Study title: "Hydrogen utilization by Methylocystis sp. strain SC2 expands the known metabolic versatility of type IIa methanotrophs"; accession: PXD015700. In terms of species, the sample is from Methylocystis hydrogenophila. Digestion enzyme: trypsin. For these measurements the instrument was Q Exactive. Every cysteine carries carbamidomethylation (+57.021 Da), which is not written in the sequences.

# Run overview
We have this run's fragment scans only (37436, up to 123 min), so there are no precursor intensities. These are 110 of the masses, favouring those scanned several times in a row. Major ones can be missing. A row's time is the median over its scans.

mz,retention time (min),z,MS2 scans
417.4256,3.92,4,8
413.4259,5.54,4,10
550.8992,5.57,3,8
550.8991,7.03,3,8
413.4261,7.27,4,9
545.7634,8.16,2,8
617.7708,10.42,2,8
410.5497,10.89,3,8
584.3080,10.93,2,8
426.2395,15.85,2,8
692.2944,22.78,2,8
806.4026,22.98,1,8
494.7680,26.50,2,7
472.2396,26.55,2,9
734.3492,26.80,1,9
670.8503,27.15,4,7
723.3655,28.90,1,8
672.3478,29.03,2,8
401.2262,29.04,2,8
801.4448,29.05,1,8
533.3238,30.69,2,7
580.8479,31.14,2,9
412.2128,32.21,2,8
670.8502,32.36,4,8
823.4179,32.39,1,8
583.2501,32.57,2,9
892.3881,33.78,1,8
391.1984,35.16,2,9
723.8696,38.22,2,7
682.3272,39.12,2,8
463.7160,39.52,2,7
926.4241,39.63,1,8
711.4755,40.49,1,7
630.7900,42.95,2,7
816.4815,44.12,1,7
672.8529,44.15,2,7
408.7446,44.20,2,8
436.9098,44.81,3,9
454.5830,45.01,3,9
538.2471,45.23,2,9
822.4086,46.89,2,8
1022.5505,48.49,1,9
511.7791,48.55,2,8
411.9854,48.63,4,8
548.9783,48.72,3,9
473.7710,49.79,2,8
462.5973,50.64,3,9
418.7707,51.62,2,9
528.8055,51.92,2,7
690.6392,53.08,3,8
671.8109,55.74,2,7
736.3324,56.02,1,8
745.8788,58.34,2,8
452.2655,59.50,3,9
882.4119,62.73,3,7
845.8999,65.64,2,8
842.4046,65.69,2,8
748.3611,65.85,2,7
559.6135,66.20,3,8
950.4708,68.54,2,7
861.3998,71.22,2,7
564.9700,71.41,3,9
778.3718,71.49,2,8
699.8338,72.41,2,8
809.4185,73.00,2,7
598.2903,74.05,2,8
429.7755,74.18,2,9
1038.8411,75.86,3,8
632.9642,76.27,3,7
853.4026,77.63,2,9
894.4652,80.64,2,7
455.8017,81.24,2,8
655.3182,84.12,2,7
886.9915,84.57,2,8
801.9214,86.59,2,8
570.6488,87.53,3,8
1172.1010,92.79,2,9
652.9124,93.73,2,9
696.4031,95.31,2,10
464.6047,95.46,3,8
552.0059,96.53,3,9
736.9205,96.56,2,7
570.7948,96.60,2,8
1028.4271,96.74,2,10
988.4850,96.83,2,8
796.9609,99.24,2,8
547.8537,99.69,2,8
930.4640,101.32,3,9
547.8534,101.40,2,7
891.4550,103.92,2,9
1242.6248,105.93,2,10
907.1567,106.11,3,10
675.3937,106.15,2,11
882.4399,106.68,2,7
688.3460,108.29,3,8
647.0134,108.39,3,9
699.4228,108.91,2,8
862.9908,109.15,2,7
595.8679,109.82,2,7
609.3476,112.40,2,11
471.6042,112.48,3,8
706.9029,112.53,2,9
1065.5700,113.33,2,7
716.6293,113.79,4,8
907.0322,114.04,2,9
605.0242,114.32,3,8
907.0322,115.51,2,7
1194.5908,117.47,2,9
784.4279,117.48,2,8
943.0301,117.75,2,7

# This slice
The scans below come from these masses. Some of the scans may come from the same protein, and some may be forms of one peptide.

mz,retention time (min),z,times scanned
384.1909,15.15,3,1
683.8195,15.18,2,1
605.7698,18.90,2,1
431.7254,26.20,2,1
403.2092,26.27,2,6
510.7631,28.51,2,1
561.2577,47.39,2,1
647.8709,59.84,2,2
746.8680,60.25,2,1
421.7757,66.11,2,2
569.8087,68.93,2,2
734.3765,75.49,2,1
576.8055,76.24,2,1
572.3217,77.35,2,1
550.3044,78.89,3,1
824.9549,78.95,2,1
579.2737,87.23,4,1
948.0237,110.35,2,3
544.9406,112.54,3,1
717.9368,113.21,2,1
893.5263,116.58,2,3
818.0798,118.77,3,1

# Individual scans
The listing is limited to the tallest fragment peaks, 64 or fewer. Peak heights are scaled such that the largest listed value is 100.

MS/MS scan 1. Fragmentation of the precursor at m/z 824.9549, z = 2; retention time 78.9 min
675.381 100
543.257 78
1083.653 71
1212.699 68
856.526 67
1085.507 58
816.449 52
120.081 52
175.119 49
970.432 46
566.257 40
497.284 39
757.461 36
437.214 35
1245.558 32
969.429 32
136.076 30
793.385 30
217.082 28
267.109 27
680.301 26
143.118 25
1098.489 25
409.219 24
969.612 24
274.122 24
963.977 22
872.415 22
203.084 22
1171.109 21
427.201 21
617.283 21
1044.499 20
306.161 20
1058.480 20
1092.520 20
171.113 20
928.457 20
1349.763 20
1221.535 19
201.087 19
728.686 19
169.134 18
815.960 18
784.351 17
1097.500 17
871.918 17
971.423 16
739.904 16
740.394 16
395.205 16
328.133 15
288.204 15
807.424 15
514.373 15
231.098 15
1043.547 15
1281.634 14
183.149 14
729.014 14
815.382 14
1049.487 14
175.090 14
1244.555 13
Interpreted peaks: 175.119 [y1]; 288.204 [y2]; 514.373 [y4]; 757.461 [y6]; 856.526 [y7]; 969.612 [y8]; 1083.653 [y9]; 1212.699 [y10]; 1349.763 [y11]; 675.381 [y11^2]; 739.904 [y12^2]; 171.113 [b2]; 437.214 [b4]; 566.257 [b5]; 680.301 [b6]; 793.385 [b7]; 143.118 [a2]; 409.219 [a4]; 816.449 [parent-17^2]; 267.109 [int. EH]
Potential peptides:
  GLEHENIVNEIILR (confidence 99%)

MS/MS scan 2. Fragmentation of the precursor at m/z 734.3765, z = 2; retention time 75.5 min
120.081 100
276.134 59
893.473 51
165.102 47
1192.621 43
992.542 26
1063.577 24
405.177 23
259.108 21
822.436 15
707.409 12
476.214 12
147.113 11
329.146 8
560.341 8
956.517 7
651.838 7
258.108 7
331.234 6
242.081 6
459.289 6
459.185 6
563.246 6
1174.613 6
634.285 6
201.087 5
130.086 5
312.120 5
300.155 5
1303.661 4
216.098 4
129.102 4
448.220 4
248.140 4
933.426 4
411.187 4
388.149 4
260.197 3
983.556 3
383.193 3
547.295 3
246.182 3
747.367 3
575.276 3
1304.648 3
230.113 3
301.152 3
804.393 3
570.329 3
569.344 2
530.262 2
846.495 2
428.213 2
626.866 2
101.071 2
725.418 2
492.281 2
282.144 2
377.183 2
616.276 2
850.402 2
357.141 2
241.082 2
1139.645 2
Interpreted peaks: 147.113 [y1]; 260.197 [y2]; 331.234 [y3]; 459.289 [y4]; 560.341 [y5]; 707.409 [y6]; 822.436 [y7]; 893.473 [y8]; 992.542 [y9]; 1063.577 [y10]; 1192.621 [y11]; 276.134 [b2]; 405.177 [b3]; 476.214 [b4]; 129.102 [y1-18]; 130.086 [y1-17]; 1174.613 [y11-18]; 1303.661 [y12-17]; 651.838 [y12-18^2]; 259.108 [b2-17]; 388.149 [b3-17]; 459.185 [b4-17]; 248.140 [a2]; 377.183 [a3]; 448.220 [a4]; 201.087 [int. EA]; 230.113 [int. TQ]; 258.108 [int. QE]; 282.144 [int. EAV-18]; 300.155 [int. EAV]; 301.152 [int. TQA]; 329.146 [int. QEA]; 428.213 [int. QEAV]; 101.071 [immonium Q]; 120.081 [immonium F]
Potential peptides:
  FQEAVADFTQAIK (confidence 99%)

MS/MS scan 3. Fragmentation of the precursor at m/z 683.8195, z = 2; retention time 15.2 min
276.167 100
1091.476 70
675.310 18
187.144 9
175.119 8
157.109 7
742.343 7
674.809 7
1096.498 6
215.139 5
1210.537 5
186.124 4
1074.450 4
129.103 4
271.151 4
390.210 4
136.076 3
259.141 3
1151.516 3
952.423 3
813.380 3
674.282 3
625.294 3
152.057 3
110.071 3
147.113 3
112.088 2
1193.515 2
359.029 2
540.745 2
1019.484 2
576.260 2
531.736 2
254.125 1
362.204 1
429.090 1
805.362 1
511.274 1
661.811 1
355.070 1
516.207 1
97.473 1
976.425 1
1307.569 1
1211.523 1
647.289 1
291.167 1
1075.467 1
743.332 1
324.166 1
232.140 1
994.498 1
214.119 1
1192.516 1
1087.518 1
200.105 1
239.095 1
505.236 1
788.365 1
Interpreted peaks: 175.119 [y1]; 276.167 [y2]; 625.294 [y5]; 1096.498 [y10]; 1210.537 [y11]; 271.151 [b2]; 742.343 [b7]; 813.380 [b8]; 1091.476 [b10]; 1192.516 [b11]; 157.109 [y1-18]; 259.141 [y2-17]; 1193.515 [y11-17]; 254.125 [b2-17]; 1074.450 [b10-17]; 674.809 [parent-18^2]; 675.310 [parent-17^2]; 112.088 [immonium R-17]; 136.076 [immonium Y]
Potential peptides:
  RNPSSAEAYN[+0.9840]TR (confidence 99%)

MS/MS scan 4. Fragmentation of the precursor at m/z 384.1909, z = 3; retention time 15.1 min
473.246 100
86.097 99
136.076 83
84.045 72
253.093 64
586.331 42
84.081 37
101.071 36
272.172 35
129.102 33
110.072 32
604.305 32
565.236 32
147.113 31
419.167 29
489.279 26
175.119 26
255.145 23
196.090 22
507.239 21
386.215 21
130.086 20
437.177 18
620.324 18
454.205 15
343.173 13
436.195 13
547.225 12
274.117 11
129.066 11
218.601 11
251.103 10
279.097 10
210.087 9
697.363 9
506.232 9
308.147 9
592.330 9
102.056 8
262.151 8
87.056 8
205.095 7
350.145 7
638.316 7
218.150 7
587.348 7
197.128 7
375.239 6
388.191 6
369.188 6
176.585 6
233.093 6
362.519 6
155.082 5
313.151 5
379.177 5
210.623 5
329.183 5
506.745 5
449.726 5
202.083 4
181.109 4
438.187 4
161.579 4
Interpreted peaks: 175.119 [y1]; 272.172 [y2]; 386.215 [y3]; 473.246 [y4]; 586.331 [y5]; 253.093 [b2]; 350.145 [b3]; 437.177 [b4]; 565.236 [b5]; 255.145 [y2-17]; 369.188 [y3-17]; 697.363 [y6-17]; 419.167 [b4-18]; 210.087 [b4-18^2]; 547.225 [b5-18]; 274.117 [b5-18^2]; 202.083 [int. SN]; 313.151 [int. PSQ]; 329.183 [int. SQL]; 84.045 [immonium Q-17]; 86.097 [immonium L/I]; 87.056 [immonium N]; 101.071 [immonium Q]; 110.072 [immonium H]
Potential peptides:
  HDPSQLSNPR (confidence 99%)

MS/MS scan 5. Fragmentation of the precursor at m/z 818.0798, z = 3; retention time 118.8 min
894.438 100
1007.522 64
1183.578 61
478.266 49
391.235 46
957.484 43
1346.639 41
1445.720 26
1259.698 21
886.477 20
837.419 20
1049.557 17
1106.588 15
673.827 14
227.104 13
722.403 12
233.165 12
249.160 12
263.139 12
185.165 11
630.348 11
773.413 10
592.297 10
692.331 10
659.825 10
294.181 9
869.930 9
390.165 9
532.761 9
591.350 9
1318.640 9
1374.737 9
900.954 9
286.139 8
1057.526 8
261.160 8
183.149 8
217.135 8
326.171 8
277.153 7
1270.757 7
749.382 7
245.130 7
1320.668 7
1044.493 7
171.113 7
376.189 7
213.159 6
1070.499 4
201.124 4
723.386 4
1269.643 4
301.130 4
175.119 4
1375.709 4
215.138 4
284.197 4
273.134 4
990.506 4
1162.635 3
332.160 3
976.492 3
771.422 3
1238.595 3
Interpreted peaks: 294.181 [y2]; 391.235 [y3]; 478.266 [y4]; 591.350 [y5]; 837.419 [y7]; 894.438 [y8]; 1007.522 [y9]; 1106.588 [y10]; 1269.643 [y11]; 261.160 [b2]; 771.422 [b6]; 957.484 [b8]; 1183.578 [b10]; 592.297 [b10^2]; 1346.639 [b11]; 673.827 [b11^2]; 1445.720 [b12]; 277.153 [y2-17]; 990.506 [y9-17]; 233.165 [a2]; 171.113 [int. IG]; 185.165 [int. VI-28]; 201.124 [int. IS]; 213.159 [int. VI]; 217.135 [int. MI-28]; 227.104 [int. PE]; 245.130 [int. MI]; 263.139 [int. YV]; 286.139 [int. IGD]; 332.160 [int. SPF]; 390.165 [int. PEY]
Potential peptides:
  LFM[+15.9949]LLHDAPEYVIGDMISPFK (confidence 70%)
  LYMLLHDAPEYVIGDMISPFK (confidence 20%)
More than one peptide fits the precursor and some of the fragments.

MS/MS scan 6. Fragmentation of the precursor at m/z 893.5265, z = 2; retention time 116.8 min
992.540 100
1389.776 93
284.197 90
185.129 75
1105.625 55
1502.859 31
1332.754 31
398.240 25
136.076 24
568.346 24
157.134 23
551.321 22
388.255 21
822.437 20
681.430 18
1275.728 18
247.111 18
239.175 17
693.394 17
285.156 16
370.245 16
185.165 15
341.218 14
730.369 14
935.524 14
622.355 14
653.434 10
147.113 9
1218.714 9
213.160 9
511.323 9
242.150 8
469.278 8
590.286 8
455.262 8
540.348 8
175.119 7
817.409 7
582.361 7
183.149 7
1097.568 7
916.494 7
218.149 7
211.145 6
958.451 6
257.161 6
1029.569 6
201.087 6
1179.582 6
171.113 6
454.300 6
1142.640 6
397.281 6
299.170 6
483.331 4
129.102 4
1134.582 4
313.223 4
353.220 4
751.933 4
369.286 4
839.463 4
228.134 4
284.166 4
Interpreted peaks: nothing assigned
Potential peptides: unidentified

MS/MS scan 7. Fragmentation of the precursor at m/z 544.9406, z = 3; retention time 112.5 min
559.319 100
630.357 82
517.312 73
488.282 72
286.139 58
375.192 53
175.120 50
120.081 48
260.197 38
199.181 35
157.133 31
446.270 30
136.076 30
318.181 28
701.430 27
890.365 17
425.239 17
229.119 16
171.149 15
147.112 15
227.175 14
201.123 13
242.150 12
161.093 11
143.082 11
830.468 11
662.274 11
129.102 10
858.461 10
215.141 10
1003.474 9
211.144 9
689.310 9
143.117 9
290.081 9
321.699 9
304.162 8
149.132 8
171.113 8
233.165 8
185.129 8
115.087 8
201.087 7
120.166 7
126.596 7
Interpreted peaks: nothing assigned
Potential peptides: no confident match

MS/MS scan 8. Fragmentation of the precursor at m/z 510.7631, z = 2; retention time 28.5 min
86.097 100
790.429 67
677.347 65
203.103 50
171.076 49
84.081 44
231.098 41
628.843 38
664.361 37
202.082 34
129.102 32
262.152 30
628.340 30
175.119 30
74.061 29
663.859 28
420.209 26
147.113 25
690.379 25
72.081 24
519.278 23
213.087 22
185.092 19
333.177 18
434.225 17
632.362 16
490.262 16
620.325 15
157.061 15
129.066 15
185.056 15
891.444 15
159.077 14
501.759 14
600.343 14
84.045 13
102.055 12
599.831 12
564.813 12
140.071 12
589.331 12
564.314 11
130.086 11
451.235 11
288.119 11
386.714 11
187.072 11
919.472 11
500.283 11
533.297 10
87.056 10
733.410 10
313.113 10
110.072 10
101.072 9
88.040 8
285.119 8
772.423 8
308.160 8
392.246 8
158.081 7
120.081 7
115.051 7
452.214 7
Interpreted peaks: 147.113 [y1]; 333.177 [y3]; 434.225 [y4]; 533.297 [y5]; 620.325 [y6]; 677.347 [y7]; 790.429 [y8]; 231.098 [b2]; 129.102 [y1-18]; 130.086 [y1-17]; 772.423 [y8-18]; 386.714 [y8-18^2]; 213.087 [b2-18]; 102.055 [a1]; 203.103 [a2]; 501.759 [parent-18^2]; 288.119 [int. TGE]; 72.081 [immonium V]; 74.061 [immonium T]; 84.045 [immonium E-18]; 84.081 [immonium K-17]; 86.097 [immonium L/I]
Potential peptides:
  ETLGSVTGEK (confidence 98%)

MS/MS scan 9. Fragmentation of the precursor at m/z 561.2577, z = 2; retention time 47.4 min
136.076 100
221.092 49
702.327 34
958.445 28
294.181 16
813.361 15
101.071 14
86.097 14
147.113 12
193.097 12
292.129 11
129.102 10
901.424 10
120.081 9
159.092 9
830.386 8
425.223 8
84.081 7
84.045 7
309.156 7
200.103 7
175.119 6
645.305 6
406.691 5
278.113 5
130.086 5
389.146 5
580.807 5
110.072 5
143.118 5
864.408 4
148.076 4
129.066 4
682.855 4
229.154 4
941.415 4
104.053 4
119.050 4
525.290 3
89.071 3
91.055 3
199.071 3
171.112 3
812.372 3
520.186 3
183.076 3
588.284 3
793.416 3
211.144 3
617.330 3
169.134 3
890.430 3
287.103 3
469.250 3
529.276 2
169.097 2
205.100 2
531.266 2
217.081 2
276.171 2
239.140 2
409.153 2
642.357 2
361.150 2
Interpreted peaks: 147.113 [y1]; 294.181 [y2]; 425.223 [y3]; 588.284 [y4]; 645.305 [y5]; 702.327 [y6]; 830.386 [y7]; 901.424 [y8]; 958.445 [y9]; 221.092 [b2]; 292.129 [b3]; 129.102 [y1-18]; 130.086 [y1-17]; 276.171 [y2-18]; 813.361 [y7-17]; 941.415 [y9-17]; 193.097 [a2]; 129.066 [int. GA]; 200.103 [int. AQ]; 278.113 [int. GGY]; 409.153 [int. GGYM]; 84.045 [immonium Q-17]; 84.081 [immonium K-17]; 101.071 [immonium Q]; 104.053 [immonium M]; 120.081 [immonium F]; 136.076 [immonium Y]
Potential peptides:
  YGAQGGYMFK (confidence 99%)

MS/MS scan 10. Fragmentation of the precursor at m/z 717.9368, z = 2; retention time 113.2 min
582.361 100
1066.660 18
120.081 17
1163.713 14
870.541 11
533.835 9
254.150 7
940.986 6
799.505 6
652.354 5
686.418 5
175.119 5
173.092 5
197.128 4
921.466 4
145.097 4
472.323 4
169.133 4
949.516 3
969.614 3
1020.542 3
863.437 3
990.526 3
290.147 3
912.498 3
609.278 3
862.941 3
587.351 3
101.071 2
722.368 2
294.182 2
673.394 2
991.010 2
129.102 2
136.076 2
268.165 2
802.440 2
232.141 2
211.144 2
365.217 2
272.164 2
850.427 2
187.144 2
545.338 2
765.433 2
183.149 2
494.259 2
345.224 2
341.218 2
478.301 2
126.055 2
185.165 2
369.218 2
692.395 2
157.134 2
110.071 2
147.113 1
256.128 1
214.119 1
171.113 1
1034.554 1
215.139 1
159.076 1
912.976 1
Interpreted peaks: 175.119 [y1]; 472.323 [y4]; 587.351 [y5]; 686.418 [y6]; 799.505 [y7]; 870.541 [y8]; 969.614 [y9]; 1066.660 [y10]; 533.835 [y10^2]; 1163.713 [y11]; 582.361 [y11^2]; 159.076 [b2]; 272.164 [b3]; 369.218 [b4]; 254.150 [b3-18]; 341.218 [a4]; 169.133 [int. PV-28]; 171.113 [int. VA]; 183.149 [int. LP-28]; 187.144 [int. TL-28]; 197.128 [int. PV]; 211.144 [int. LP]; 215.139 [int. TL]; 268.165 [int. PVA]; 294.182 [int. PPV]; 365.217 [int. PPVA]; 478.301 [int. PPVAL]
Potential peptides:
  GTLPPVALVDIIAR (confidence 99%)

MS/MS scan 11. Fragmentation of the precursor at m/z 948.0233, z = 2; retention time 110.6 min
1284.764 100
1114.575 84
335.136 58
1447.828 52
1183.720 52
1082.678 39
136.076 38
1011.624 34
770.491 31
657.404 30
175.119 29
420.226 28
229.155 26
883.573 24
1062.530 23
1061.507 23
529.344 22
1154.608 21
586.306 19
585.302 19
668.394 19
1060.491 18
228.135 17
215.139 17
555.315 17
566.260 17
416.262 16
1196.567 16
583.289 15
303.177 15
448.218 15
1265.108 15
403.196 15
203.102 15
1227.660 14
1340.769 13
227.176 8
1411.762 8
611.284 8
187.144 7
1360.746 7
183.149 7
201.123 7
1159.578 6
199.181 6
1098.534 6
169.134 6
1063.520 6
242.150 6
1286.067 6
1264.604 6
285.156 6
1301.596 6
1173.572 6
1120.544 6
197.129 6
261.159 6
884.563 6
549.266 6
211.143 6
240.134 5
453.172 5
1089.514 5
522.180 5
Interpreted peaks: nothing assigned
Potential peptides: no reliable match

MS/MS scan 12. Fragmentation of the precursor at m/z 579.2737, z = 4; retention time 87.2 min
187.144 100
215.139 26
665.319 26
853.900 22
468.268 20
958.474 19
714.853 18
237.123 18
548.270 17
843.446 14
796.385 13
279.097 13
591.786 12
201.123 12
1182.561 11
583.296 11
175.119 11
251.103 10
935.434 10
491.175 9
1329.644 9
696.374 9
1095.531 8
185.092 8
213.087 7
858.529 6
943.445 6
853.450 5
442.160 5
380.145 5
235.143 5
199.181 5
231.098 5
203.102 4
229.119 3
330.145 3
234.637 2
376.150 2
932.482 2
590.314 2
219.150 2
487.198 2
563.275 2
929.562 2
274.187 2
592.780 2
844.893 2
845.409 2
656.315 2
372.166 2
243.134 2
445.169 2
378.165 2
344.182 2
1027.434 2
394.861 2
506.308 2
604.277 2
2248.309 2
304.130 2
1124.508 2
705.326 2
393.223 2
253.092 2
Interpreted peaks: 175.119 [y1]; 274.187 [y2]; 468.268 [y4]; 234.637 [y4^2]; 583.296 [y5]; 696.374 [y6]; 843.446 [y7]; 958.474 [y8]; 1095.531 [y9]; 548.270 [y9^2]; 1182.561 [y10]; 591.786 [y10^2]; 394.861 [y10^3]; 1329.644 [y11]; 665.319 [y11^2]; 714.853 [y12^2]; 796.385 [y13^2]; 853.900 [y14^2]; 935.434 [y15^2]; 215.139 [b2]; 344.182 [b3]; 656.315 [y11-18^2]; 844.893 [y14-18^2]; 187.144 [a2]; 201.123 [int. LD-28]; 203.102 [int. ET-28]; 213.087 [int. ET-18]; 229.119 [int. LD]; 231.098 [int. ET]; 243.134 [int. LE]; 251.103 [int. YD-28]; 253.092 [int. HD]; 279.097 [int. YD]; 372.166 [int. FSH]; 378.165 [int. DYV]; 380.145 [int. TYD]; 442.160 [int. YDY]
Potential peptides:
  TLETYDYVFSHDFLDGHVR (confidence 99%)

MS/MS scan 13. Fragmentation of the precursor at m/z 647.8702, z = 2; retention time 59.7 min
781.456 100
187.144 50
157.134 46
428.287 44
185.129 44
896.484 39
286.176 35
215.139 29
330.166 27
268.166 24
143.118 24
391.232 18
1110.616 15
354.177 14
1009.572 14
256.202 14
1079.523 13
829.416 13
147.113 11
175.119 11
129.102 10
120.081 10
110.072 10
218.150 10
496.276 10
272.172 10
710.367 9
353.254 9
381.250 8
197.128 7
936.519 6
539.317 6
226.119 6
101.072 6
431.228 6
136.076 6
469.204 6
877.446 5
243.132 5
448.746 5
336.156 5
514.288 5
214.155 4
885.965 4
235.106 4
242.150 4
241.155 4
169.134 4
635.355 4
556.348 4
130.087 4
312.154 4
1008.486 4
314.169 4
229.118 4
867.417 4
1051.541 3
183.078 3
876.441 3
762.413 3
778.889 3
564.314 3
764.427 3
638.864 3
Interpreted peaks: 147.113 [y1]; 218.150 [y2]; 428.287 [y4]; 556.348 [y5]; 781.456 [y7]; 391.232 [y7^2]; 896.484 [y8]; 448.746 [y8^2]; 1009.572 [y9]; 1110.616 [y10]; 185.129 [b2]; 286.176 [b3]; 514.288 [b5]; 129.102 [y1-18]; 130.087 [y1-17]; 539.317 [y5-17]; 764.427 [y7-17]; 268.166 [b3-18]; 381.250 [b4-18]; 496.276 [b5-18]; 157.134 [a2]; 638.864 [parent-18^2]; 187.144 [int. LT-28]; 197.128 [int. LT-18]; 215.139 [int. LT]; 226.119 [int. PQ]; 229.118 [int. LD]; 312.154 [int. TLD-18]; 330.166 [int. TLD]; 354.177 [int. PQQ]; 469.204 [int. DPQQ]; 564.314 [int. PQQPL]; 635.355 [int. PQQPLA]; 101.072 [immonium Q]
Potential peptides:
  ALTLDPQQPLAK (confidence 60%)
  ALTLDPQQPIAK (confidence 35%)
Mass alone cannot separate the I and L versions.

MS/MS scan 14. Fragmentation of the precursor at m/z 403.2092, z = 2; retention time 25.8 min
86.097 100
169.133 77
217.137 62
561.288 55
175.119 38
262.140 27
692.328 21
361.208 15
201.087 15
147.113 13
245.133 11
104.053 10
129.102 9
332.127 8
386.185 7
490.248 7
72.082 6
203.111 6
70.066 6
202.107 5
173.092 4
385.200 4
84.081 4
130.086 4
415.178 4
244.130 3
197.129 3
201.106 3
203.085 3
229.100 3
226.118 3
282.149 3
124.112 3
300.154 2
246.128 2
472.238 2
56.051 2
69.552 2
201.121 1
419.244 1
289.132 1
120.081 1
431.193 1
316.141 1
Interpreted peaks: nothing assigned
Potential peptides: no peptide assigned

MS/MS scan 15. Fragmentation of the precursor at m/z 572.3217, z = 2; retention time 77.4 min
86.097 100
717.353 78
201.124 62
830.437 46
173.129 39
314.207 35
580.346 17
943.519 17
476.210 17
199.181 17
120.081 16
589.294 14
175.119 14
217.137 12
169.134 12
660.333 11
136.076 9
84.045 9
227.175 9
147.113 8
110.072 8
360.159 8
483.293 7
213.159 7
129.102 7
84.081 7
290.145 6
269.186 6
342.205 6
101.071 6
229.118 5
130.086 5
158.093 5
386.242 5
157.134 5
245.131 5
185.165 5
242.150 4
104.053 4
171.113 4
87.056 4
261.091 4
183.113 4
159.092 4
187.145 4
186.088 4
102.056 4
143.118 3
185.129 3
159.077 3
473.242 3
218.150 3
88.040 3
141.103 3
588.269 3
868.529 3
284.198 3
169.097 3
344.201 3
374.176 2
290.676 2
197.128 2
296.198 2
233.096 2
Interpreted peaks: 175.119 [y1]; 290.145 [y2]; 476.210 [y4]; 589.294 [y5]; 660.333 [y6]; 717.353 [y7]; 830.437 [y8]; 943.519 [y9]; 201.124 [b2]; 314.207 [b3]; 158.093 [y1-17]; 183.113 [b2-18]; 296.198 [b3-18]; 173.129 [a2]; 143.118 [int. LG-28]; 157.134 [int. AL-28]; 171.113 [int. LG]; 185.129 [int. AL]; 199.181 [int. LL-28]; 227.175 [int. LL]; 242.150 [int. LGA]; 284.198 [int. LLG]; 84.045 [immonium E-18]; 86.097 [immonium L/I]; 88.040 [immonium D]; 102.056 [immonium E]
Potential peptides:
  SLLLGALGEDR (confidence 99%)

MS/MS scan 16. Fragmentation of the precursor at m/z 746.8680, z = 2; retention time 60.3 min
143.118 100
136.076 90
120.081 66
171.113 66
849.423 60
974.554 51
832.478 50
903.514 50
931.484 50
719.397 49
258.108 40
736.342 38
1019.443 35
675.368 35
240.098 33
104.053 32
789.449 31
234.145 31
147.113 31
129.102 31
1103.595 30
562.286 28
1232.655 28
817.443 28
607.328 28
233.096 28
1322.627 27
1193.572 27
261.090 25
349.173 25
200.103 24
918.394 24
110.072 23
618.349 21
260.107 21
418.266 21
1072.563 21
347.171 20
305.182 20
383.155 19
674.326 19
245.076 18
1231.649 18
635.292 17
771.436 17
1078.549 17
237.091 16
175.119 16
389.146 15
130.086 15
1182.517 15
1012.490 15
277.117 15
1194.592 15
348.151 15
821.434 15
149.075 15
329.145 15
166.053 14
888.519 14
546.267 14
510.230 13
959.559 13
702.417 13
Interpreted peaks: 147.113 [y1]; 234.145 [y2]; 349.173 [y3]; 562.286 [y5]; 675.368 [y6]; 817.443 [y8]; 931.484 [y9]; 1078.549 [y10]; 1193.572 [y11]; 1322.627 [y12]; 171.113 [b2]; 129.102 [y1-18]; 130.086 [y1-17]; 143.118 [a2]; 329.145 [int. NVD]; 120.081 [immonium F]
Potential peptides:
  AVEDFNAALNVDSK (confidence 99%)

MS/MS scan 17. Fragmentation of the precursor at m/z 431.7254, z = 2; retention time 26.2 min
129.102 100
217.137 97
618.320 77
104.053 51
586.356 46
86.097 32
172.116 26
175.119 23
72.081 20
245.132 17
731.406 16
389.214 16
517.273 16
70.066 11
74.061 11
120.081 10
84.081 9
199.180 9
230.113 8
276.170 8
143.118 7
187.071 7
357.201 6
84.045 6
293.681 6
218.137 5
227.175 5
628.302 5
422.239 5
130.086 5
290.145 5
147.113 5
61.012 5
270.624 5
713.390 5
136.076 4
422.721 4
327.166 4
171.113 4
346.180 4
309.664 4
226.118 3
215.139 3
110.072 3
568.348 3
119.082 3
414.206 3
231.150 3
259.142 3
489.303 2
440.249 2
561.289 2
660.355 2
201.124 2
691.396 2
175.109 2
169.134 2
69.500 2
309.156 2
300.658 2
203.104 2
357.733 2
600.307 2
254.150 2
Interpreted peaks: 175.119 [y1]; 290.145 [y2]; 389.214 [y3]; 517.273 [y4]; 259.142 [y4^2]; 618.320 [y5]; 309.664 [y5^2]; 731.406 [y6]; 245.132 [b2]; 346.180 [b3]; 600.307 [y5-18]; 300.658 [y5-18^2]; 713.390 [y6-18]; 357.201 [y6-18^2]; 217.137 [a2]; 422.721 [parent-18^2]; 215.139 [int. LT]; 230.113 [int. TQ]; 72.081 [immonium V]; 74.061 [immonium T]; 84.045 [immonium Q-17]; 86.097 [immonium L/I]; 104.053 [immonium M]
Potential peptides:
  MLTQVDR (confidence 99%)

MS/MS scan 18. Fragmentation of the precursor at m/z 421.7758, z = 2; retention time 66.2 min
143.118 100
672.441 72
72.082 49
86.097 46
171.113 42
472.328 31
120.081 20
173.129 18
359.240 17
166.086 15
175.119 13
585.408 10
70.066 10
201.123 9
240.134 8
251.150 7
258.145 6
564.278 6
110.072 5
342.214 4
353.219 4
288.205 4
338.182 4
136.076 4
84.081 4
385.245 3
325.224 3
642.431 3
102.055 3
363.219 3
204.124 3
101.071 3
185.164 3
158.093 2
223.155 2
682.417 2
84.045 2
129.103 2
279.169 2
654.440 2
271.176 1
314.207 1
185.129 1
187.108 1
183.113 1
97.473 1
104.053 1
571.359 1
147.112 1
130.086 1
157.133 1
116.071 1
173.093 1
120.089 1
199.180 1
Interpreted peaks: 175.119 [y1]; 288.205 [y2]; 359.240 [y3]; 472.328 [y4]; 585.408 [y5]; 672.441 [y6]; 171.113 [b2]; 258.145 [b3]; 158.093 [y1-17]; 271.176 [y2-17]; 342.214 [y3-17]; 240.134 [b3-18]; 353.219 [b4-18]; 143.118 [a2]; 157.133 [int. IA-28]; 173.129 [int. SL-28]; 183.113 [int. SL-18]; 185.129 [int. IA]; 187.108 [int. VS]; 201.123 [int. SL]; 314.207 [int. SLI]; 385.245 [int. SLIA]; 72.082 [immonium V]; 86.097 [immonium L/I]
Potential peptides:
  AVSLIALR (confidence 99%)

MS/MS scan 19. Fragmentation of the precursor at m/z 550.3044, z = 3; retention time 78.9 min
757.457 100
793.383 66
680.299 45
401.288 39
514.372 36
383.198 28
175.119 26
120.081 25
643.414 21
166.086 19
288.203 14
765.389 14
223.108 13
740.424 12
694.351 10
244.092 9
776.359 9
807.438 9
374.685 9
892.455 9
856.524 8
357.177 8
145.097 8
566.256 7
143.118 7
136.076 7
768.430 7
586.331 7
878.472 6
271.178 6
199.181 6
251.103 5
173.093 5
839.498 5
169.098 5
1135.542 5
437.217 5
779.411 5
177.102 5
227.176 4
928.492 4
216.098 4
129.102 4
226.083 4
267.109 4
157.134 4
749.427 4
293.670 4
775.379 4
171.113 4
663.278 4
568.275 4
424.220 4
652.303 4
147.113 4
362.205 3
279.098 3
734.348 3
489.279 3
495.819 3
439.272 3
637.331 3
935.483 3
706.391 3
The same neutral mass as scan 1, in a different charge state and at about the same time. Shared peaks include that scan's b5, b6, b7, y1, y2, y4, y6 and y7.
Interpreted peaks: 175.119 [y1]; 288.203 [y2]; 401.288 [y3]; 514.372 [y4]; 643.414 [y5]; 757.457 [y6]; 856.524 [y7]; 171.113 [b2]; 437.217 [b4]; 566.256 [b5]; 680.299 [b6]; 793.383 [b7]; 892.455 [b8]; 1135.542 [b10]; 568.275 [b10^2]; 271.178 [y2-17]; 740.424 [y6-17]; 839.498 [y7-17]; 663.278 [b6-17]; 775.379 [b7-18]; 776.359 [b7-17]; 143.118 [a2]; 652.303 [a6]; 765.389 [a7]; 199.181 [int. II-28]; 216.098 [int. EN-28]; 226.083 [int. EN-18]; 227.176 [int. II]; 244.092 [int. EN]; 267.109 [int. EH]; 357.177 [int. ENI]
Potential peptides:
  GLEHENIVNEIILR (confidence 99%)

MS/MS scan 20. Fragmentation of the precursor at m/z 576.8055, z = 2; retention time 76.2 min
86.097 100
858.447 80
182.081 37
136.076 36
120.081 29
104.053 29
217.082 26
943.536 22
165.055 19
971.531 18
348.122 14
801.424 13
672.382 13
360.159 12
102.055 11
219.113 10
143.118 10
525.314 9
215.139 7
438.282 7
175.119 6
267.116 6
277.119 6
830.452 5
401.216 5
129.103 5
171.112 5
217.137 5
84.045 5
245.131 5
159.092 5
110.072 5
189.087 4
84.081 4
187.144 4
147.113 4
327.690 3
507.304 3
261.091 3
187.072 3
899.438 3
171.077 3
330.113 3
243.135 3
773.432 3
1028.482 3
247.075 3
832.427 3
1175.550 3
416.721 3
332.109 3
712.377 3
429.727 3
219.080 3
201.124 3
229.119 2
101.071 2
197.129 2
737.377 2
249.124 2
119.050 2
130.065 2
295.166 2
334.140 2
Interpreted peaks: 182.081 [y1]; 295.166 [y2]; 438.282 [b4]; 525.314 [b5]; 672.382 [b6]; 801.424 [b7]; 401.216 [b7^2]; 858.447 [b8]; 429.727 [b8^2]; 971.531 [b9]; 507.304 [b5-18]; 327.690 [b6-18^2]; 773.432 [a7]; 830.452 [a8]; 943.536 [a9]; 143.118 [int. GI-28]; 171.112 [int. GI]; 187.072 [int. EG]; 201.124 [int. IS]; 249.124 [int. FE-28]; 277.119 [int. FE]; 334.140 [int. FEG]; 84.045 [immonium E-18]; 86.097 [immonium L/I]; 102.055 [immonium E]; 120.081 [immonium F]; 136.076 [immonium Y]
Potential peptides:
  RAPISFEGIY (confidence 99%)

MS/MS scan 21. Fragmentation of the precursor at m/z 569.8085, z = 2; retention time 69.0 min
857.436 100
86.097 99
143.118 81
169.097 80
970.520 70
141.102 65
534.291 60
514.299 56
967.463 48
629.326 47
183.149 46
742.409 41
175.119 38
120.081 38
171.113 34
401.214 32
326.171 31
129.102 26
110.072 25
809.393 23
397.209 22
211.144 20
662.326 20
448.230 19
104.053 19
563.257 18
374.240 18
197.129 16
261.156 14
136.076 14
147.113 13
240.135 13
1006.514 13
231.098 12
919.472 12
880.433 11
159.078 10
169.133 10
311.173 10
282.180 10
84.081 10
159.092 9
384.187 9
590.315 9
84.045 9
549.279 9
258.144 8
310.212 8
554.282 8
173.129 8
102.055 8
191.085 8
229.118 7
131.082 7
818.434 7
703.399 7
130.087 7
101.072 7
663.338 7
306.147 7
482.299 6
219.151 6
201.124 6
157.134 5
Interpreted peaks: 175.119 [y1]; 401.214 [y3]; 514.299 [y4]; 629.326 [y5]; 742.409 [y6]; 857.436 [y7]; 970.520 [y8]; 534.291 [y9^2]; 169.097 [b2]; 282.180 [b3]; 397.209 [b4]; 384.187 [y3-17]; 141.102 [a2]; 183.149 [int. PL-28]; 201.124 [int. LD-28]; 211.144 [int. PL]; 229.118 [int. LD]; 326.171 [int. PLD]; 554.282 [int. PLDLD]; 84.045 [immonium E-18]; 86.097 [immonium L/I]; 102.055 [immonium E]
Potential peptides:
  APLDLDLPER (confidence 99%)
Probably co-isolated: AVSAFVDWSR (2+), giving 171.113 [b2]; 258.144 [b3]; 448.230 [y3]; 563.257 [y4]; 662.326 [y5]; 809.393 [y6]; 880.433 [y7]; 967.463 [y8]

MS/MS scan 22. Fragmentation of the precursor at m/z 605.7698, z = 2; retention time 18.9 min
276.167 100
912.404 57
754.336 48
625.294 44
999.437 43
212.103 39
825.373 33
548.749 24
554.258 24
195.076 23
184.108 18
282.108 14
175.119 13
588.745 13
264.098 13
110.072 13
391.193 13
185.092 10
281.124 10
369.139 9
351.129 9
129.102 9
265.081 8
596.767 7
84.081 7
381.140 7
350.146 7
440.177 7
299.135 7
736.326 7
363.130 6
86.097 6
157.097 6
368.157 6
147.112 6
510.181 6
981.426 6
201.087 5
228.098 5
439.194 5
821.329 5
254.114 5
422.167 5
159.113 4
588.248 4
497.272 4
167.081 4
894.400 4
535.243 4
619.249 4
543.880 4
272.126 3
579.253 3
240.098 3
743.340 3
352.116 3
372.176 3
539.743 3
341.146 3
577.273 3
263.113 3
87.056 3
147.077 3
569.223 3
Against scan 3, this peptide measures about 156.10 Da lighter. The peaks in common include scan 3's y1, y2 and y5.
Interpreted peaks: 175.119 [y1]; 276.167 [y2]; 391.193 [y3]; 554.258 [y4]; 625.294 [y5]; 754.336 [y6]; 825.373 [y7]; 912.404 [y8]; 999.437 [y9]; 548.749 [y10^2]; 212.103 [b2]; 299.135 [b3]; 736.326 [y6-18]; 894.400 [y8-18]; 981.426 [y9-18]; 539.743 [y10-18^2]; 195.076 [b2-17]; 281.124 [b3-18]; 282.108 [b3-17]; 368.157 [b4-18]; 369.139 [b4-17]; 439.194 [b5-18]; 440.177 [b5-17]; 569.223 [b6-17]; 87.056 [a1]; 184.108 [a2]; 596.767 [parent-18^2]; 157.097 [int. PS-28]; 167.081 [int. PS-18]; 185.092 [int. PS]; 201.087 [int. AE]; 254.114 [int. PSS-18]; 272.126 [int. PSS]
Potential peptides:
  NPSSAEAYN[+0.9840]TR (confidence 99%)

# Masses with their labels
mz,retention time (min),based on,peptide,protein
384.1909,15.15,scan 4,HDPSQLSNPR,Polysaccharide biosynthesis enzyme WcbI domain-containing protein (A0ABX6EFW8)
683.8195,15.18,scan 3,RNPSSAEAYN[+0.9840]TR,Tetratricopeptide repeat protein (A0A3G8M514)
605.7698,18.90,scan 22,NPSSAEAYN[+0.9840]TR,Tetratricopeptide repeat protein (A0A3G8M514)
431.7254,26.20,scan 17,MLTQVDR,Polysaccharide biosynthesis enzyme WcbI domain-containing protein (A0ABX6EFW8)
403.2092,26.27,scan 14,no label,-
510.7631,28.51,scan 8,ETLGSVTGEK,rnr
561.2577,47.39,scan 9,YGAQGGYMFK,Polysaccharide biosynthesis enzyme WcbI domain-containing protein (A0ABX6EFW8)
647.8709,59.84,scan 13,ALTLDPQQPLAK (I or L uncertain),Tetratricopeptide repeat protein (A0A3G8M514)
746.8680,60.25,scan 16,AVEDFNAALNVDSK,Tetratricopeptide repeat protein (A0A3G8M514)
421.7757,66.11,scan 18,AVSLIALR,rnr
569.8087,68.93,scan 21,APLDLDLPER,rnr
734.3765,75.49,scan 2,FQEAVADFTQAIK,Tetratricopeptide repeat protein (A0A3G8M514)
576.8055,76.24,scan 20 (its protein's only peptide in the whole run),RAPISFEGIY,Class I SAM-dependent methyltransferase (A0A3G8M5B9) (rests on one peptide)
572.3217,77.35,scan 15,SLLLGALGEDR,holA
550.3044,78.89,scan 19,GLEHENIVNEIILR,rnr
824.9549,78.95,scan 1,GLEHENIVNEIILR,rnr
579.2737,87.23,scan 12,TLETYDYVFSHDFLDGHVR,Polysaccharide biosynthesis enzyme WcbI domain-containing protein (A0ABX6EFW8)
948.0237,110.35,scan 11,no label,-
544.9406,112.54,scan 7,no label,-
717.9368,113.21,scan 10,GTLPPVALVDIIAR,rnr
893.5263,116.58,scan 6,no label,-
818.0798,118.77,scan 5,LFM[+15.9949]LLHDAPEYVIGDMISPFK (uncertain),-

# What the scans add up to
- Scans 1, 8, 10, 18, 19 and 21: 5 peptides of Ribonuclease R (rnr, A0A3G8MCF2, Methylocystis rosea). These scans cover residues 79-92, 230-247, 442-451 and 545-558 of its 762 residues.
- Scans 2, 3, 13, 16 and 22: 5 peptides of Tetratricopeptide repeat protein (EHO51_05360, A0A3G8M514, Methylocystis rosea). These scans cover residues 73-84, 94-106, 233-246 and 274-285 of its 291 residues.
- Scans 4, 9, 12 and 17: 4 peptides of Polysaccharide biosynthesis enzyme WcbI domain-containing protein (F7D13_04245, A0ABX6EFW8, Methylocystis rosea). These scans cover residues 1-7, 80-98, 271-280 and 310-319 of its 349 residues.